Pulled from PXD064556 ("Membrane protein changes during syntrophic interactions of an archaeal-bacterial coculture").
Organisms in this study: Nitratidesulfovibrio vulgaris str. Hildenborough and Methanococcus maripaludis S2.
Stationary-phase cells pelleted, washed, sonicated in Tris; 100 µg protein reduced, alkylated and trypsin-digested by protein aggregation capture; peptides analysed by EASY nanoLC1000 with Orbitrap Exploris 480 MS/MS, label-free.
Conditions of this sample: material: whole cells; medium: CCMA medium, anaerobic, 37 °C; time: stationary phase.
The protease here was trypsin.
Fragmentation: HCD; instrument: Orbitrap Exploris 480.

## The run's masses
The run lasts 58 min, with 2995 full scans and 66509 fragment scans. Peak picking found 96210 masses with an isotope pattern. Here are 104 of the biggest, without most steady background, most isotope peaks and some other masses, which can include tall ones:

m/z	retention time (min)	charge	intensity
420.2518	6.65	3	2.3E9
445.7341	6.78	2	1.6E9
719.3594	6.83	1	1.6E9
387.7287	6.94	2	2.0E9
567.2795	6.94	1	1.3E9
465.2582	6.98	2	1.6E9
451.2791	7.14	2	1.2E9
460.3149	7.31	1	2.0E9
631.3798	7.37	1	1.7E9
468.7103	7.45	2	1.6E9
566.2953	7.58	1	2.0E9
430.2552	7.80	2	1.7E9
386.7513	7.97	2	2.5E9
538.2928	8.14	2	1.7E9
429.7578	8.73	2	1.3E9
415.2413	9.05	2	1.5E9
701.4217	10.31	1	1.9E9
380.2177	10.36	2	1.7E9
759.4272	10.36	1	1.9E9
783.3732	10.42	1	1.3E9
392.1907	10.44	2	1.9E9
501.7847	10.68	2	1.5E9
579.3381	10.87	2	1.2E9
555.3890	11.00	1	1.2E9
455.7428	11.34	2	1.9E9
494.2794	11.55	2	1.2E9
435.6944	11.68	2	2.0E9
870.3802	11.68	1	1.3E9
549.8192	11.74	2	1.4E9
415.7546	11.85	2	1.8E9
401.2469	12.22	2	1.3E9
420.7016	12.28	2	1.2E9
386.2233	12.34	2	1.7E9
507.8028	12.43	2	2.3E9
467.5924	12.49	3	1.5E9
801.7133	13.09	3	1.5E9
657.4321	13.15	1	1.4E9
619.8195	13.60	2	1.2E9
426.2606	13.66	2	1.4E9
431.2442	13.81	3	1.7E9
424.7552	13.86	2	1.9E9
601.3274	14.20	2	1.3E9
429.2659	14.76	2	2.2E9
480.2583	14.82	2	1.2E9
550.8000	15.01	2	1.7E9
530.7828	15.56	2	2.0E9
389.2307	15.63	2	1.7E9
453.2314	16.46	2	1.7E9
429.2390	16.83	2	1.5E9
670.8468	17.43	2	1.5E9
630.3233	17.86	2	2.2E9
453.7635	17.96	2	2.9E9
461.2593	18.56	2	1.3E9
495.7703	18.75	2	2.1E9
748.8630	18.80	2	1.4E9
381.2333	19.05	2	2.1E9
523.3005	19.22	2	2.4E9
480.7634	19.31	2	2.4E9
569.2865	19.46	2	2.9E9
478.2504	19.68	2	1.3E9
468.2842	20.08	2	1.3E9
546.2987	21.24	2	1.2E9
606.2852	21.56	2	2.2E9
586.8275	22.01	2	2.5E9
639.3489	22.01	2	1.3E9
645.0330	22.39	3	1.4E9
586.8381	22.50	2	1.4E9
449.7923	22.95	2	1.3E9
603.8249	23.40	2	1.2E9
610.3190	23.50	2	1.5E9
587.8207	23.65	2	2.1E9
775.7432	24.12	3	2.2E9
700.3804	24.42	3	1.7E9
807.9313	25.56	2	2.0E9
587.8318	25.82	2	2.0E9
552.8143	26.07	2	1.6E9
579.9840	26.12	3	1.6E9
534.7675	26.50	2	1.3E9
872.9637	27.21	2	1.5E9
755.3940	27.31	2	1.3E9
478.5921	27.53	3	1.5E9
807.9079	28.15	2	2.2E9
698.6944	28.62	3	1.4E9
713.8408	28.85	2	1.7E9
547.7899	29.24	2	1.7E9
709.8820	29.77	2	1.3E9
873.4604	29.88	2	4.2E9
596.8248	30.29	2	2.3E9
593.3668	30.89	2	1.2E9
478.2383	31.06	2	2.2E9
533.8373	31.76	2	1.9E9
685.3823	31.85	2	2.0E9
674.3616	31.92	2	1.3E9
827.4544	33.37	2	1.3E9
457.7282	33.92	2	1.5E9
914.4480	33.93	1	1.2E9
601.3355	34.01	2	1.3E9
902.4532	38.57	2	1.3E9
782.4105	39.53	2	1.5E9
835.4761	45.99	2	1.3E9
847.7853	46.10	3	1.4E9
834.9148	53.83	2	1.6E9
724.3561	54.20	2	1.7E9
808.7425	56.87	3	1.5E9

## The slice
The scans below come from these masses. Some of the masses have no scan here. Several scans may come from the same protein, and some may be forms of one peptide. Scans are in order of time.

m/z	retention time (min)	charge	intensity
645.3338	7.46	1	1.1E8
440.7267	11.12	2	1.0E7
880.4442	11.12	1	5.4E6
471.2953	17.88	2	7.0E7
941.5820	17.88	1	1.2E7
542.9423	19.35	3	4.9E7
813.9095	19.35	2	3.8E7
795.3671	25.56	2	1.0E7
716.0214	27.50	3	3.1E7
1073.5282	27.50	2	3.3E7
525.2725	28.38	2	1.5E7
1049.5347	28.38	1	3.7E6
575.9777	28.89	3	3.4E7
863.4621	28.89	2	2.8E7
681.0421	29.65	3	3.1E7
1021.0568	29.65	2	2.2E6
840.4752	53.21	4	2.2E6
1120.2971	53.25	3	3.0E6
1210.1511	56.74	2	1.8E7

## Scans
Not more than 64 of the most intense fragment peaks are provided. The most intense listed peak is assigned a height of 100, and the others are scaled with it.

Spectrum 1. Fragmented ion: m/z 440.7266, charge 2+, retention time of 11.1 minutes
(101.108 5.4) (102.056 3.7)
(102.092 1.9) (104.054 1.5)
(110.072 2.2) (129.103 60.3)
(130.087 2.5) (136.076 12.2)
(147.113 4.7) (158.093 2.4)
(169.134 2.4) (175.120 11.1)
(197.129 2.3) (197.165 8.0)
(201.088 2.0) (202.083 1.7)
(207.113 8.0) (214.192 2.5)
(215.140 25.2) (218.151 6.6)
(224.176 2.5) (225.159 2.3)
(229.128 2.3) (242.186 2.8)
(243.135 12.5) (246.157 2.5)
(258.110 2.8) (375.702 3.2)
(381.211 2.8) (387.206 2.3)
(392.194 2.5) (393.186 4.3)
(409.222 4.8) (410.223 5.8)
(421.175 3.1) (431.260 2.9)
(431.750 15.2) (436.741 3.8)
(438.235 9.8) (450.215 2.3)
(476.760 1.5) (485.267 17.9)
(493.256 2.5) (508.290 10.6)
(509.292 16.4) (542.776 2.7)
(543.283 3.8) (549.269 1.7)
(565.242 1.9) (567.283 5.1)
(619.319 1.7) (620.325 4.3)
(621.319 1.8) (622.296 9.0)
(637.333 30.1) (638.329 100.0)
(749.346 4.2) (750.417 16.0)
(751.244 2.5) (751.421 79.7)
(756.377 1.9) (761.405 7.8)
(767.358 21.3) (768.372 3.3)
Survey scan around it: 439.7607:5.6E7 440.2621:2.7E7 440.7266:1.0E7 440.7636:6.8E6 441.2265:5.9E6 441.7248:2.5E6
Interpreted peaks: y1 (147.113) | y2 (218.151) | y3 (381.211) | y4 (438.235) | y5 (567.283) | y7 (767.358) | b2 (243.135) | y1-H2O (129.103) | y1-NH3 (130.087) | y5-H2O (549.269) | y7-H2O (749.346) | a2 (215.140) | imm K (101.108) | imm E (102.056) | imm Y (136.076)
Suggested sequence: LEAEGYAK
Estimated confidence: 99%
From: Small ribosomal subunit protein eS24 (rps24e, P61193, Methanococcus maripaludis)
Probable second peptide in the scan: KLEVYAR/2 at m/z 439.76, with y1 (175.120) | b2 (242.186) | y2 (246.157) | y3 (409.222) | y4 (508.290) | y5 (637.333) | y6 (750.417)

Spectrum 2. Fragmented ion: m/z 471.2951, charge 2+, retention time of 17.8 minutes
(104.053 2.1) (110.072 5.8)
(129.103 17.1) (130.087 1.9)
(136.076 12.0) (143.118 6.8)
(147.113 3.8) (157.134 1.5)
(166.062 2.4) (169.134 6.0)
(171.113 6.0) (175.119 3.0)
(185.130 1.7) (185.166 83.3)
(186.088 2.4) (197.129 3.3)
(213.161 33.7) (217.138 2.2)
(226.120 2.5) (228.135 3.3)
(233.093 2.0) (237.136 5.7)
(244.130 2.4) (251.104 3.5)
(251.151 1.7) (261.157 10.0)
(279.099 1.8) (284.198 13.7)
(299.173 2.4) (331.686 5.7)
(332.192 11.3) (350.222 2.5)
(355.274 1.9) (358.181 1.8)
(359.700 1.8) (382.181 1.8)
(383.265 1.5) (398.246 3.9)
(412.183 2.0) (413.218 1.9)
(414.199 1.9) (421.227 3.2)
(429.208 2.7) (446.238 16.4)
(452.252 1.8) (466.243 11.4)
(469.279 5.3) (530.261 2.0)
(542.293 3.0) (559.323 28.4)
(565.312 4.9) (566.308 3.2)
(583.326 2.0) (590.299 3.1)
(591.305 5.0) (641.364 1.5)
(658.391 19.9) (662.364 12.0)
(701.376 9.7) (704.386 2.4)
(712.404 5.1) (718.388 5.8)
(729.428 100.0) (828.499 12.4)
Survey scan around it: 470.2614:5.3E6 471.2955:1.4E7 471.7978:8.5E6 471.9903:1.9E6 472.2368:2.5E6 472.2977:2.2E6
Interpreted peaks: y1 (147.113) | y2 (261.157) | y3 (332.192) | y4 (446.238) | y5 (559.323) | y6 (658.391) | y7 (729.428) | y8 (828.499) | b2 (213.161) | b3 (284.198) | b4 (383.265) | y1-H2O (129.103) | y1-NH3 (130.087) | y2-NH3 (244.130) | y4-NH3 (429.208) | y5-NH3 (542.293) | y6-NH3 (641.364) | y7-NH3 (712.404) | a2 (185.166) | a4 (355.274) | internal VA-CO (143.118) | internal VA (171.113) | internal NA (186.088) | internal LN (228.135) | internal LNA (299.173) | internal LNAN (413.218)
Suggested sequence: LVAVLNANK
Estimated confidence: 99%
From: Small ribosomal subunit protein eS24 (rps24e, P61193, Methanococcus maripaludis)

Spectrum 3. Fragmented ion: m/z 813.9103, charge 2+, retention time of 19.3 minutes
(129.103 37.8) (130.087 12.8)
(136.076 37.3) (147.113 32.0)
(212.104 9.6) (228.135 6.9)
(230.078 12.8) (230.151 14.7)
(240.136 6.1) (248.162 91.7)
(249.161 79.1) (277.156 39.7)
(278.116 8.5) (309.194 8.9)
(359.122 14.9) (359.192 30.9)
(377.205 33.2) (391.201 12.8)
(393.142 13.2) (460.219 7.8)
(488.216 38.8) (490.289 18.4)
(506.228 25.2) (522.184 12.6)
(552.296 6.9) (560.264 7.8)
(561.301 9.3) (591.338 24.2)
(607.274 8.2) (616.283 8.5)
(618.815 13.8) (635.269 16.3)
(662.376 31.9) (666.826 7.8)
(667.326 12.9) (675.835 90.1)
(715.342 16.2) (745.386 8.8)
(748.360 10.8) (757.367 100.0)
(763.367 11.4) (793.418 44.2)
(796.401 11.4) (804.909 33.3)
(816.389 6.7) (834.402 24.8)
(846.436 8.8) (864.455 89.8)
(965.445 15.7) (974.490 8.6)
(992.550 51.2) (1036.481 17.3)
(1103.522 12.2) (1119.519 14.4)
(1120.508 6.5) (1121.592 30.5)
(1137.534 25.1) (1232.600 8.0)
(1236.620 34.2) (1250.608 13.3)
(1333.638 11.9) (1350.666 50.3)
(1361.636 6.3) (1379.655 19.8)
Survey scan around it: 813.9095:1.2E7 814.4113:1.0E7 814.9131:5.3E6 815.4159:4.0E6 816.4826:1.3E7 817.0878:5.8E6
Interpreted peaks: y1 (147.113) | y2 (248.162) | y3 (377.205) | y4 (490.289) | y5 (591.338) | y6 (662.376) | y7 (793.418) | y8 (864.455) | y9 (992.550) | y10 (1121.592) | y10++ (561.301) | y11 (1236.620) | y11++ (618.815) | y12 (1350.666) | y12++ (675.835) | y13++ (757.367) | b2 (277.156) | b3 (391.201) | b4 (506.228) | b5 (635.269) | b6 (763.367) | b7 (834.402) | b8 (965.445) | b9 (1036.481) | b10 (1137.534) | b11 (1250.608) | b12 (1379.655) | y1-H2O (129.103) | y1-NH3 (130.087) | y2-H2O (230.151) | y3-H2O (359.192) | y8-H2O (846.436) | y10-H2O++ (552.296) | y12-NH3 (1333.638) | y12-H2O++ (666.826) | y12-NH3++ (667.326) | y13-H2O++ (748.360) | b4-H2O (488.216) | b7-H2O (816.389) | b10-H2O (1119.519) | b10-NH3 (1120.508) | b10-H2O++ (560.264) | b11-H2O (1232.600) | b12-H2O (1361.636) | a2 (249.161) | a5 (607.274) | prec-H2O++ (804.909) | internal ND (230.078) | internal YN (278.116) | internal NDE (359.122) | internal YND (393.142) | internal YNDE (522.184) | imm Y (136.076)
Suggested sequence: IYNDEKAMATIETK
Estimated confidence: 99%
From: Small ribosomal subunit protein eS24 (rps24e, P61193, Methanococcus maripaludis)

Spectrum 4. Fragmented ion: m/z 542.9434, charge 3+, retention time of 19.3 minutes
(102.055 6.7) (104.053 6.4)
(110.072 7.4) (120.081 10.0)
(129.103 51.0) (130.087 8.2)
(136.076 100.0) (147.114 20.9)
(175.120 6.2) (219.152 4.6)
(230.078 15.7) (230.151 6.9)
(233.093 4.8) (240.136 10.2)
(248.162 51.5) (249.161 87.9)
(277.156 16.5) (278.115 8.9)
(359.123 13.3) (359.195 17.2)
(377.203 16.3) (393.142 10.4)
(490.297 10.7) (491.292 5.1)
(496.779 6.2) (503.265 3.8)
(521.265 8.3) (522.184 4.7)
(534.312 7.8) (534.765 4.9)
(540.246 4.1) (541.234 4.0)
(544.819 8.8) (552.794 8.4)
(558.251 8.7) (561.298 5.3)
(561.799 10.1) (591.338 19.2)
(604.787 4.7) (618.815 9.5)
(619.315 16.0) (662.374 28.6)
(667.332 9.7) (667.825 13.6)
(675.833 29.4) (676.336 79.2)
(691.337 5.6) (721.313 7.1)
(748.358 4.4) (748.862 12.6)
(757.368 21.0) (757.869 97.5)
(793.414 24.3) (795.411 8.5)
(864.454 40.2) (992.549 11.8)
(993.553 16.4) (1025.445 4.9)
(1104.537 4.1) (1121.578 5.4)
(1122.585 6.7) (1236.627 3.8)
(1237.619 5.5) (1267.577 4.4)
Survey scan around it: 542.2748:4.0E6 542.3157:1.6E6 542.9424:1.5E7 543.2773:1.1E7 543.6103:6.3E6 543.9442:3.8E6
Same neutral mass as scan 3, in a different charge state and at about the same time. Recurring here: that scan's y8, y9, y10, y10++, y11, y11++, y12++ and y13++.
Interpreted peaks: y1 (147.114) | y2 (248.162) | y3 (377.203) | y4 (490.297) | y5 (591.338) | y6 (662.374) | y7 (793.414) | y8 (864.454) | y9 (992.549) | y9++ (496.779) | y10 (1121.578) | y10++ (561.298) | y11 (1236.627) | y11++ (618.815) | y12++ (675.833) | y13++ (757.368) | b2 (277.156) | y1-H2O (129.103) | y1-NH3 (130.087) | y2-H2O (230.151) | y3-H2O (359.195) | y10-NH3++ (552.794) | y13-H2O++ (748.358) | y13-NH3++ (748.862) | a2 (249.161) | internal ND (230.078) | internal YN (278.115) | internal NDE (359.123) | internal YND (393.142) | internal YNDE (522.184) | imm E (102.055) | imm M (104.053) | imm Y (136.076) | y10 isotope (1122.585)
Suggested sequence: IYNDEKAMATIETK
Estimated confidence: 99%
From: Small ribosomal subunit protein eS24 (rps24e, P61193, Methanococcus maripaludis)

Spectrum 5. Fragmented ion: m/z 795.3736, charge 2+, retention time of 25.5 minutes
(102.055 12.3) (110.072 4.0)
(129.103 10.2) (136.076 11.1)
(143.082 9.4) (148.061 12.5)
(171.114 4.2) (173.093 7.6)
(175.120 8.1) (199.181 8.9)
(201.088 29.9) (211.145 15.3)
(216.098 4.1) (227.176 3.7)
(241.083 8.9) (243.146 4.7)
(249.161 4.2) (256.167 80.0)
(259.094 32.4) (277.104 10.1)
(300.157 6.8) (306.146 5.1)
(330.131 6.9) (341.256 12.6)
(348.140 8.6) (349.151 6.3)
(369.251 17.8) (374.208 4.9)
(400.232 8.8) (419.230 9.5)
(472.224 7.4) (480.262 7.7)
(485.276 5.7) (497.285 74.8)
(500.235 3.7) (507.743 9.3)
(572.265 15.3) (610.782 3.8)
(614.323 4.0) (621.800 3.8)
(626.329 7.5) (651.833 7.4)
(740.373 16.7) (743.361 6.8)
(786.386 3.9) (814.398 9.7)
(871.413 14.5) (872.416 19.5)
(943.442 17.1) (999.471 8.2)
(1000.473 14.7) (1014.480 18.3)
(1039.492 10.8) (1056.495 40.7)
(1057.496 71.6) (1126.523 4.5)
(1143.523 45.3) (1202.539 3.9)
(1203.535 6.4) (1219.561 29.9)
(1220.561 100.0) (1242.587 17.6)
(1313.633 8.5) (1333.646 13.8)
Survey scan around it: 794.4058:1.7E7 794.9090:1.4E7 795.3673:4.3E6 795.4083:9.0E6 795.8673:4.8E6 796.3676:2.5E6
Interpreted peaks: y1 (148.061) | y2 (277.104) | y3 (348.140) | b2 (243.146) | b4 (485.276) | b5 (614.323) | b6 (743.361) | b7 (814.398) | b8 (943.442) | b8++ (472.224) | b9 (1014.480) | b9++ (507.743) | b10 (1143.523) | b10++ (572.265) | b11 (1242.587) | b11++ (621.800) | b12 (1313.633) | y2-H2O (259.094) | y3-H2O (330.131) | internal AEV (300.157) | imm E (102.055)
Suggested sequence: NKIEEEAEAEVAEE
Estimated confidence: 90%
From: Small ribosomal subunit protein eS24 (rps24e, P61193, Methanococcus maripaludis)
Probable second peptide in the scan: AALIYGQMNEPPGAR/2 at m/z 794.41, with b2 (143.082) | y1 (175.120) | b3 (256.167) | b4 (369.251) | y4 (400.232) | y5 (497.285) | y6 (626.329) | y7 (740.373) | y8 (871.413) | y9 (999.471) | y10 (1056.495) | y11 (1219.561)

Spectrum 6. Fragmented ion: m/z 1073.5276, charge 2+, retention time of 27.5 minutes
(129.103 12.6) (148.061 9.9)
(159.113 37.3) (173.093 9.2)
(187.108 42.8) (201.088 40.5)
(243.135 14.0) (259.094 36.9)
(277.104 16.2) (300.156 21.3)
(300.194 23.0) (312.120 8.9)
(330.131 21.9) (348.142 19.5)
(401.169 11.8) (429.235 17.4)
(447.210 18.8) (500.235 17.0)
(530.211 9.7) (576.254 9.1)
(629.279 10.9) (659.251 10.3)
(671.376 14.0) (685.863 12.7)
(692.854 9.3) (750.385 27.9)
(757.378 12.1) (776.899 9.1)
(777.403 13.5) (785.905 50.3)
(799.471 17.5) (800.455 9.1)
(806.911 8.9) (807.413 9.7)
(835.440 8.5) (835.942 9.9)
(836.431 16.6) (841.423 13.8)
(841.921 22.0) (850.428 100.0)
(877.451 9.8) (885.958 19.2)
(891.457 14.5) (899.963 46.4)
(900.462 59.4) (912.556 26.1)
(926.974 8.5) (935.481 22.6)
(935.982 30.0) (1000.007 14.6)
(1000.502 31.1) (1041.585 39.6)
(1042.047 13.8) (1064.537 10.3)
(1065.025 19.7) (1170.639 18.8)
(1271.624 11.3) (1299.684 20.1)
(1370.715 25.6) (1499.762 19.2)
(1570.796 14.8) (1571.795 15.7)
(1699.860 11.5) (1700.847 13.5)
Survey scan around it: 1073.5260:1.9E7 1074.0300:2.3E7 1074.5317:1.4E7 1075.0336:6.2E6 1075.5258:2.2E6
Relative to scan 5, this peptide measures about 556.31 Da heavier. Recurring here: that scan's y1, y2 and y3. Shifted by that mass: that scan's b2 to 799.471 (b7 here), b5 to 1170.639 (b10 here), b6 to 1299.684 (b11 here), b7 to 1370.715 (b12 here), b8 to 1499.762 (b13 here).
Interpreted peaks: y1 (148.061) | y2 (277.104) | y3 (348.142) | y4 (447.210) | y5 (576.254) | b2 (187.108) | b3 (300.194) | b4 (429.235) | b6 (671.376) | b7 (799.471) | b8 (912.556) | b10 (1170.639) | b11 (1299.684) | b12 (1370.715) | b12++ (685.863) | b13 (1499.762) | b13++ (750.385) | b14 (1570.796) | b14++ (785.905) | b15 (1699.860) | b15++ (850.428) | b16++ (899.963) | b17++ (935.481) | b18++ (1000.007) | y2-H2O (259.094) | y3-H2O (330.131) | y6-H2O (629.279) | b14-H2O++ (776.899) | b15-H2O++ (841.423) | b15-NH3++ (841.921) | b16-NH3++ (891.457) | b17-NH3++ (926.974) | a2 (159.113) | prec-NH3++ (1065.025) | internal EA-CO (173.093) | internal EA (201.088) | internal LE (243.135) | internal AEV (300.156) | internal EAEA (401.169) | b14-H2O++ isotope (777.403) | b16++ isotope (900.462) | b17++ isotope (935.982) | b18++ isotope (1000.502) | b14 isotope (1571.795)
Suggested sequence: SVLEKNKIEEEAEAEVAEE
Estimated confidence: 99%
From: Small ribosomal subunit protein eS24 (rps24e, P61193, Methanococcus maripaludis)

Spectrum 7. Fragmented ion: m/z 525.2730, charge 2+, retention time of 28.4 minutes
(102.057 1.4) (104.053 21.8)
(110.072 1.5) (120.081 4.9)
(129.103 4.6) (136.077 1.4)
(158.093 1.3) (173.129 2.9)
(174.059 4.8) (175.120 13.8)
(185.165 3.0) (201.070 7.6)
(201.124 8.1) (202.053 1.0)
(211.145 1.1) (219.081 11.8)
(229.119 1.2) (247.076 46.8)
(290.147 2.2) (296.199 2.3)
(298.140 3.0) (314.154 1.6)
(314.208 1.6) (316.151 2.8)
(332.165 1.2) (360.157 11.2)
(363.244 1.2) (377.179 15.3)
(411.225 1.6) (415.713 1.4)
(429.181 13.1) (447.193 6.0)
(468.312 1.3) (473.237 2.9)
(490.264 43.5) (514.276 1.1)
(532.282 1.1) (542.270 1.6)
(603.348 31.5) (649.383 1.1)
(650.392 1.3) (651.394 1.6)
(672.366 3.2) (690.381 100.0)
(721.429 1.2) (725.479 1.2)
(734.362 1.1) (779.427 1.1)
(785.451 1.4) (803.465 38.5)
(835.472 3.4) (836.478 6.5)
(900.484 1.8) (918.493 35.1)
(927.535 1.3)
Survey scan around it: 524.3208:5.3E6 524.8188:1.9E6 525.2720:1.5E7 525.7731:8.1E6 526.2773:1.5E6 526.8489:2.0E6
Interpreted peaks: y1 (175.120) | y2 (290.147) | y3 (377.179) | y4 (490.264) | y5 (603.348) | y6 (690.381) | y7 (803.465) | y8 (918.493) | b2 (247.076) | b3 (360.157) | b4 (447.193) | y1-NH3 (158.093) | y4-NH3 (473.237) | y6-H2O (672.366) | y7-H2O (785.451) | y8-H2O (900.484) | b4-H2O (429.181) | b5-H2O (542.270) | a2 (219.081) | a3 (332.165) | internal IS-CO (173.129) | internal IS (201.124) | internal DI (229.119) | internal ISI-H2O (296.199) | internal DIS-H2O (298.140) | internal ISI (314.208) | internal DIS (316.151) | imm M (104.053)
Suggested sequence: MDISIISDR
Estimated confidence: 99%
From: Small ribosomal subunit protein eS24 (rps24e, P61193, Methanococcus maripaludis)

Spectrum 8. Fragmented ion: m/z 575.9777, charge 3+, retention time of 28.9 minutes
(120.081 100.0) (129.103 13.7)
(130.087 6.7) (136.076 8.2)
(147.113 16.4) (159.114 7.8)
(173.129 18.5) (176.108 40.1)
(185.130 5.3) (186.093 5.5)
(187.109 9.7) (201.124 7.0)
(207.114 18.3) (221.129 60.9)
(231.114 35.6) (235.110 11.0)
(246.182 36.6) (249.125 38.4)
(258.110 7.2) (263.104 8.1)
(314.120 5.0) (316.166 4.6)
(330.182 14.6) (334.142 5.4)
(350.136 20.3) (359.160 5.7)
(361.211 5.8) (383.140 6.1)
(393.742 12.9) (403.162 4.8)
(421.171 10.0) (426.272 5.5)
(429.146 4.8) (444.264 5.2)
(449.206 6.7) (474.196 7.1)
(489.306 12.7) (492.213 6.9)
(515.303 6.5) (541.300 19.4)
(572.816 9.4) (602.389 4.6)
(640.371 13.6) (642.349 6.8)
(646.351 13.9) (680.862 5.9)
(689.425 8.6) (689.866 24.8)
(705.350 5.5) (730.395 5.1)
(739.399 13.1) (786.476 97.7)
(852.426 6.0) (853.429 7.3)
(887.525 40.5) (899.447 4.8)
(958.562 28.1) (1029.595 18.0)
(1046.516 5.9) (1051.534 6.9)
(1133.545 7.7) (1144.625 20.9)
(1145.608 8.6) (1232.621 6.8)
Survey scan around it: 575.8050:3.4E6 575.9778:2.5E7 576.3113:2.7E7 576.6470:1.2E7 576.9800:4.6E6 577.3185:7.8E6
Interpreted peaks: y1 (147.113) | y2 (246.182) | y3 (361.211) | y4 (489.306) | y5 (602.389) | y6 (689.425) | y7 (786.476) | y7++ (393.742) | y8 (887.525) | y8++ (444.264) | y9 (958.562) | y10 (1029.595) | y10++ (515.303) | y11 (1144.625) | y11++ (572.816) | y12++ (646.351) | y13++ (689.866) | y14++ (739.399) | b2 (249.125) | y1-H2O (129.103) | y1-NH3 (130.087) | y13-H2O++ (680.862) | y14-H2O++ (730.395) | b2-H2O (231.114) | b3-H2O (330.182) | a2 (221.129) | internal VS-CO (159.114) | internal TV-CO (173.129) | internal VS (187.109) | internal TV (201.124) | internal SF-CO (207.114) | internal SF (235.110) | internal DAA (258.110) | internal FD (263.104) | internal FDA (334.142) | internal SFD (350.136) | internal DAAT (359.160) | internal SFDA (421.171) | internal PSIK (426.272) | internal VSFD (449.206) | internal PSIKD (541.300) | internal PSIKDV (640.371) | imm F (120.081)
Suggested sequence: FTVSFDAATPSIKDVK
Estimated confidence: 99%
From: Small ribosomal subunit protein eS24 (rps24e, P61193, Methanococcus maripaludis)

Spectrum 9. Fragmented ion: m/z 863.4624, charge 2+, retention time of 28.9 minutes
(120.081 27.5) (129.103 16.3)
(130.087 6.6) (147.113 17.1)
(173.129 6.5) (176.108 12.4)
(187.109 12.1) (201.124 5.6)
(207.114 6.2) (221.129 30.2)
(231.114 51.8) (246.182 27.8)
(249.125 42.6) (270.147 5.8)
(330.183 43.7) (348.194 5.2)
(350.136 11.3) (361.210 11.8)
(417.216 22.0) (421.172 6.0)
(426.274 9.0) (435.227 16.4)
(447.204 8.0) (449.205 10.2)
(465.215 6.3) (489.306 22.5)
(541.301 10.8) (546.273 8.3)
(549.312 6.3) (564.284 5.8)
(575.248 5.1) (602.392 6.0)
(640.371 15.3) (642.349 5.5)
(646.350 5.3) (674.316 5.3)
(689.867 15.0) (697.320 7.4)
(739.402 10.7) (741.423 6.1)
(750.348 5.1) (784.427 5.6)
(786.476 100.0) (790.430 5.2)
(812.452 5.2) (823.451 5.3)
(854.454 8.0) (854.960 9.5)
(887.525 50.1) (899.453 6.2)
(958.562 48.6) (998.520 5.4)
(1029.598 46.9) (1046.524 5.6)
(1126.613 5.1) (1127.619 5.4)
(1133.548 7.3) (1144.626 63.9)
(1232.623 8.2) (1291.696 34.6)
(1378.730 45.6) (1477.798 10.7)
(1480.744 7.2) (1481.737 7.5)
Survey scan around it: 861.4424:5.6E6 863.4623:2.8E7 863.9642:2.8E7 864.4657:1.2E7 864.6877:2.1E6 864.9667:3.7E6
The same neutral mass as scan 8, in a different charge state and at about the same time. The peaks in common include that scan's y7, y8, y9, y10, y11, y12++, y13++ and y14++.
Interpreted peaks: y1 (147.113) | y2 (246.182) | y3 (361.210) | y4 (489.306) | y5 (602.392) | y7 (786.476) | y8 (887.525) | y9 (958.562) | y10 (1029.598) | y11 (1144.626) | y12 (1291.696) | y12++ (646.350) | y13 (1378.730) | y13++ (689.867) | y14 (1477.798) | y14++ (739.402) | b2 (249.125) | b3 (348.194) | b4 (435.227) | b6 (697.320) | b14 (1480.744) | y1-H2O (129.103) | y1-NH3 (130.087) | y11-H2O (1126.613) | b2-H2O (231.114) | b3-H2O (330.183) | b4-H2O (417.216) | b5-H2O (564.284) | b7-H2O (750.348) | a2 (221.129) | prec-H2O++ (854.454) | internal TV-CO (173.129) | internal VS (187.109) | internal TV (201.124) | internal ATP (270.147) | internal SFD (350.136) | internal SFDA (421.172) | internal PSIK (426.274) | internal VSFD (449.205) | internal PSIKD (541.301) | internal PSIKDV (640.371) | imm F (120.081) | prec-H2O++ isotope (854.960) | y11-H2O isotope (1127.619) | b14 isotope (1481.737)
Suggested sequence: FTVSFDAATPSIKDVK
Estimated confidence: 99%
From: Small ribosomal subunit protein eS24 (rps24e, P61193, Methanococcus maripaludis)

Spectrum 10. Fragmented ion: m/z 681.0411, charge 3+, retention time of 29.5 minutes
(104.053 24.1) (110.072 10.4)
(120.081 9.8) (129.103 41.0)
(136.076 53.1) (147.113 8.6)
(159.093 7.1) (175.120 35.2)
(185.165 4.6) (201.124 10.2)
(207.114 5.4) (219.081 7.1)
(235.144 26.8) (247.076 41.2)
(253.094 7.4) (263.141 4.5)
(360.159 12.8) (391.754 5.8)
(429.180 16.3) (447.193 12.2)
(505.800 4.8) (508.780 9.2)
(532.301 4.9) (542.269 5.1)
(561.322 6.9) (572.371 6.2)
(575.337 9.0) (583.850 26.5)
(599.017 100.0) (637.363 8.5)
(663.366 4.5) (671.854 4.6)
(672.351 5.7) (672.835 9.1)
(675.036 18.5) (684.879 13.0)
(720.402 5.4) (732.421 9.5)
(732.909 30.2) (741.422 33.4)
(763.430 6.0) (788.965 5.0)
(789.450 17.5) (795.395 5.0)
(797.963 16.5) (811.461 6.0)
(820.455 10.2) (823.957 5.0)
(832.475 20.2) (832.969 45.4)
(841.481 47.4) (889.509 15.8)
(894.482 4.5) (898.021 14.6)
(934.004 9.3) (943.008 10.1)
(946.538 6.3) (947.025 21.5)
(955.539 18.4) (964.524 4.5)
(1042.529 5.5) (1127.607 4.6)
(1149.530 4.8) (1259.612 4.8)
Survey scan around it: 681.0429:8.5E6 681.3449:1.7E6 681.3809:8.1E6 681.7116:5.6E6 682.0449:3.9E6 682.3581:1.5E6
Compared with scan 7, this peptide measures about 991.57 Da heavier. The peaks in common include scan 7's b2, b3, b4 and y1.
Interpreted peaks: y1 (175.120) | y4 (572.371) | y6++ (391.754) | y8++ (505.800) | y9++ (583.850) | y11++ (684.879) | y12++ (741.422) | y13++ (797.963) | y14++ (841.481) | y14+++ (561.322) | y15++ (898.021) | y15+++ (599.017) | y16++ (955.539) | y16+++ (637.363) | b2 (247.076) | b3 (360.159) | b4 (447.193) | b11 (1259.612) | b16++ (934.004) | y9-NH3++ (575.337) | y12-H2O++ (732.421) | y12-NH3++ (732.909) | y13-H2O++ (788.965) | y13-NH3++ (789.450) | y14-H2O++ (832.475) | y14-NH3++ (832.969) | y15-NH3++ (889.509) | y16-H2O++ (946.538) | y16-NH3++ (947.025) | b4-H2O (429.180) | b5-H2O (542.269) | a2 (219.081) | prec-H2O+++ (675.036) | internal IS (201.124) | imm M (104.053)
Suggested sequence: MDISIISDRNNPLLQRR
Estimated confidence: 99%
From: Small ribosomal subunit protein eS24 (rps24e, P61193, Methanococcus maripaludis)

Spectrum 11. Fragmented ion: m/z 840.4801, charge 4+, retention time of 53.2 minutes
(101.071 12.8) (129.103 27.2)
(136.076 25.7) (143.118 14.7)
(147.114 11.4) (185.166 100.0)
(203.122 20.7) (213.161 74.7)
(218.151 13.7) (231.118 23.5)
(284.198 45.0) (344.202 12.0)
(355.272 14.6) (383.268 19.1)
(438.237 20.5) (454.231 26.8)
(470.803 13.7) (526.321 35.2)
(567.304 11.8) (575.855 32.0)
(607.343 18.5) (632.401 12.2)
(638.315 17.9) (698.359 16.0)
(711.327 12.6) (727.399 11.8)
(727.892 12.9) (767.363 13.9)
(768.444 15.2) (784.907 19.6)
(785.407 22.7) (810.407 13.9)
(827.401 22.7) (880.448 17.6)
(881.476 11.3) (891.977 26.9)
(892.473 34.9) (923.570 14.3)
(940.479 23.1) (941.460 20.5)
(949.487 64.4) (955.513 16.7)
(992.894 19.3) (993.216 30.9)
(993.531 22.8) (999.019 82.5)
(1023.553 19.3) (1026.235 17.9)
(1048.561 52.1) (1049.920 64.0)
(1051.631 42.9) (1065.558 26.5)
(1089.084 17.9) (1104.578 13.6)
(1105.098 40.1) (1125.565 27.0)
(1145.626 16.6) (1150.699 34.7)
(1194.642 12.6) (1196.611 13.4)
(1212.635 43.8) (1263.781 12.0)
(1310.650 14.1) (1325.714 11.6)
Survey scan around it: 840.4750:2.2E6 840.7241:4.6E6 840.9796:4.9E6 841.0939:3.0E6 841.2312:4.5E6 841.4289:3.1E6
Against scan 2, the neutral mass is about 2417.32 Da heavier. The peaks in common include that scan's b2, b3, b4 and y1.
Interpreted peaks: y1 (147.114) | y2 (218.151) | y4 (438.237) | y6 (638.315) | y7 (767.363) | y8 (880.448) | y10 (1065.558) | y11 (1212.635) | y12 (1325.714) | y13++ (727.399) | y14++ (784.907) | y16++ (891.977) | y17++ (949.487) | y18++ (999.019) | y19++ (1048.561) | y20++ (1105.098) | b2 (213.161) | b3 (284.198) | b4 (383.268) | b9 (923.570) | b10 (1051.631) | b10++ (526.321) | b11 (1150.699) | b11++ (575.855) | b12 (1263.781) | b12++ (632.401) | y1-H2O (129.103) | y17-H2O++ (940.479) | y21-H2O++ (1145.626) | a2 (185.166) | a4 (355.272) | imm Q (101.071) | imm Y (136.076) | y14++ isotope (785.407) | y16++ isotope (892.473)
Suggested sequence: LVAVLNANKQVLVVDTLDQIFGKLEAEGYAK
Estimated confidence: 99%
From: Small ribosomal subunit protein eS24 (rps24e, P61193, Methanococcus maripaludis)
Probable second peptide in the scan: AAYEYLVMLGVNAGQLEMISYGK/3 at m/z 840.75, with y4 (454.231) | y6 (698.359) | b7 (810.407) | y7 (827.401) | y10 (1125.565) | y11 (1196.611) | y12 (1310.650)

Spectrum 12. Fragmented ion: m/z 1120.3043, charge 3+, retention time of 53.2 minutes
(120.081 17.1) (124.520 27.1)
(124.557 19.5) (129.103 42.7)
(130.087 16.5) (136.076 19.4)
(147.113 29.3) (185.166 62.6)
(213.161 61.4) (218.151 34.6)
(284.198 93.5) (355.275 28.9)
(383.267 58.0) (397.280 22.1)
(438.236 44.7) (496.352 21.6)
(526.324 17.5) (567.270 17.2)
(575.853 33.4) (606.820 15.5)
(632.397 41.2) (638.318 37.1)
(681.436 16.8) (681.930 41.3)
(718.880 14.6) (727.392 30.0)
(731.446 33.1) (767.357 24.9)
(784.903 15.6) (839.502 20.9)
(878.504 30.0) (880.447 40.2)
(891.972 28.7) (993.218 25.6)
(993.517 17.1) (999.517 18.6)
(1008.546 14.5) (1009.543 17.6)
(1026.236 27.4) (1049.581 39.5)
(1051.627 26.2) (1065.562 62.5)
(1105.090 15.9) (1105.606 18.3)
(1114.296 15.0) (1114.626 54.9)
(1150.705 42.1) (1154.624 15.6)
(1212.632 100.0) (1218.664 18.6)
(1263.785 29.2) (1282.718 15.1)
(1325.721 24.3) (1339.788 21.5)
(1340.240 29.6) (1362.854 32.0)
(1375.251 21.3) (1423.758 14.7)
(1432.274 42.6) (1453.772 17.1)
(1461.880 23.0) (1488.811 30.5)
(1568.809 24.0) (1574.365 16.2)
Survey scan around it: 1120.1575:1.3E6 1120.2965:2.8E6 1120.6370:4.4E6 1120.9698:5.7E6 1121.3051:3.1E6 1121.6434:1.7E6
Same neutral mass as scan 11, at another charge and at about the same time. The peaks in common include that scan's y8, y10, y11, y12, y13++, y14++, y16++ and y20++.
Interpreted peaks: y1 (147.113) | y2 (218.151) | y4 (438.236) | y6 (638.318) | y7 (767.357) | y8 (880.447) | y9 (1008.546) | y10 (1065.562) | y11 (1212.632) | y11++ (606.820) | y12 (1325.721) | y13 (1453.772) | y13++ (727.392) | y14 (1568.809) | y14++ (784.903) | y16++ (891.972) | y20++ (1105.090) | y21++ (1154.624) | y22++ (1218.664) | y23++ (1282.718) | y25++ (1375.251) | y26++ (1432.274) | y27++ (1488.811) | y29+++ (1049.581) | b2 (213.161) | b3 (284.198) | b4 (383.267) | b5 (496.352) | b7 (681.436) | b10 (1051.627) | b10++ (526.324) | b11 (1150.705) | b11++ (575.853) | b12 (1263.785) | b12++ (632.397) | b13 (1362.854) | b13++ (681.930) | b16++ (839.502) | y1-H2O (129.103) | y1-NH3 (130.087) | y13-NH3++ (718.880) | y26-NH3++ (1423.758) | a2 (185.166) | a4 (355.275) | prec-H2O+++ (1114.296) | prec-NH3+++ (1114.626) | imm F (120.081) | imm Y (136.076) | y9 isotope (1009.543)
Suggested sequence: LVAVLNANKQVLVVDTLDQIFGKLEAEGYAK
Estimated confidence: 99%
From: Small ribosomal subunit protein eS24 (rps24e, P61193, Methanococcus maripaludis)

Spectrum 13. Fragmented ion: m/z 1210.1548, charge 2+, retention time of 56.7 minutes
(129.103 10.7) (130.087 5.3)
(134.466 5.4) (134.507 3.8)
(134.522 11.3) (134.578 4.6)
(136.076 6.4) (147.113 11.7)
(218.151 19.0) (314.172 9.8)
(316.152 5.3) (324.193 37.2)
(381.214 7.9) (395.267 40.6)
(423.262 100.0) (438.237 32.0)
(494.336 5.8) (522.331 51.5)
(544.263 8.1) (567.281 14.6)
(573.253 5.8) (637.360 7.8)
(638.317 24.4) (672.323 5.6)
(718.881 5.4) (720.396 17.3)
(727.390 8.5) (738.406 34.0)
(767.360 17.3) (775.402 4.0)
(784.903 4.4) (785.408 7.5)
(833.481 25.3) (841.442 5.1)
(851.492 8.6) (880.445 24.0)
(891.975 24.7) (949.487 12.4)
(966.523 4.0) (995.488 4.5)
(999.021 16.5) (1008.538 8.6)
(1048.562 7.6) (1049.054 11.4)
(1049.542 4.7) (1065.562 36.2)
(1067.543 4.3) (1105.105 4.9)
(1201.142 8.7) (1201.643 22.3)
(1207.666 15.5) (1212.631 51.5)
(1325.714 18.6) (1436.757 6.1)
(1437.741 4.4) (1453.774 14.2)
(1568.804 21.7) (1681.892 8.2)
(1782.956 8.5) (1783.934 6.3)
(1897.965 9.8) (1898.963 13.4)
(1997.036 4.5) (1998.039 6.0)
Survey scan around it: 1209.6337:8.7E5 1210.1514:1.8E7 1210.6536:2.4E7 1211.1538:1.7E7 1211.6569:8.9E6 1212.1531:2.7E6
Compared with scan 12, this peptide measures about 939.60 Da lighter. Shared peaks include scan 12's y11, y12, y13, y13++, y14, y14++, y16++ and y20++. Moved by the same mass: that scan's b12 to 324.193 (b3 here), b13 to 423.262 (b4 here).
Interpreted peaks: y1 (147.113) | y2 (218.151) | y3 (381.214) | y4 (438.237) | y5 (567.281) | y6 (638.317) | y7 (767.360) | y8 (880.445) | y9 (1008.538) | y10 (1065.562) | y11 (1212.631) | y12 (1325.714) | y13 (1453.774) | y13++ (727.390) | y14 (1568.804) | y14++ (784.903) | y15 (1681.892) | y15++ (841.442) | y16++ (891.975) | y17 (1897.965) | y17++ (949.487) | y18 (1997.036) | y18++ (999.021) | y19++ (1048.562) | y20++ (1105.105) | b3 (324.193) | b4 (423.262) | b5 (522.331) | b6 (637.360) | b7 (738.406) | b8 (851.492) | b9 (966.523) | b11 (1207.666) | y1-H2O (129.103) | y1-NH3 (130.087) | y13-NH3 (1436.757) | y13-NH3++ (718.881) | b7-H2O (720.396) | b8-H2O (833.481) | a4 (395.267) | a5 (494.336) | prec-H2O++ (1201.142) | prec-NH3++ (1201.643) | internal VVD (314.172) | internal VDT (316.152) | imm Y (136.076) | y14++ isotope (785.408) | y19++ isotope (1049.054) | y17 isotope (1898.963) | y18 isotope (1998.039)
Suggested sequence: (pyro)-QVLVVDTLDQIFGKLEAEGYAK
Estimated confidence: 99%
From: Small ribosomal subunit protein eS24 (rps24e, P61193, Methanococcus maripaludis)

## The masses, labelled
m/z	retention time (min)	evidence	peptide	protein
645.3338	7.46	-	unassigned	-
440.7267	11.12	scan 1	LEAEGYAK	rps24e
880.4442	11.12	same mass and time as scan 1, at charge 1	LEAEGYAK	rps24e
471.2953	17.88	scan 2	LVAVLNANK	rps24e
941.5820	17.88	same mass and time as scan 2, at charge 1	LVAVLNANK	rps24e
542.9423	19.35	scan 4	IYNDEKAMATIETK	rps24e
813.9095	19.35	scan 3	IYNDEKAMATIETK	rps24e
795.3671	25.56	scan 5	NKIEEEAEAEVAEE	rps24e
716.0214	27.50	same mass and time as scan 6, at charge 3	SVLEKNKIEEEAEAEVAEE	rps24e
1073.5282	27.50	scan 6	SVLEKNKIEEEAEAEVAEE	rps24e
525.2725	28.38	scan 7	MDISIISDR	rps24e
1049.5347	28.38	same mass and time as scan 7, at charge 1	MDISIISDR	rps24e
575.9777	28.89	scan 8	FTVSFDAATPSIKDVK	rps24e
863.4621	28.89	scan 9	FTVSFDAATPSIKDVK	rps24e
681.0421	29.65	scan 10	MDISIISDRNNPLLQRR	rps24e
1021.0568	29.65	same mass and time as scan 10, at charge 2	MDISIISDRNNPLLQRR	rps24e
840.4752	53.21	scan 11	LVAVLNANKQVLVVDTLDQIFGKLEAEGYAK	rps24e
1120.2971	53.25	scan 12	LVAVLNANKQVLVVDTLDQIFGKLEAEGYAK	rps24e
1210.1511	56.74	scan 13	(pyro)-QVLVVDTLDQIFGKLEAEGYAK	rps24e

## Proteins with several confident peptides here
- Scans 1, 2, 3, 4, 5, 6, 7, 8, 9, 10, 11, 12 and 13: 10 peptides of Small ribosomal subunit protein eS24 (rps24e, P61193, Methanococcus maripaludis). These scans cover residues 1-17, 21-36 and 39-102 of its 102 residues.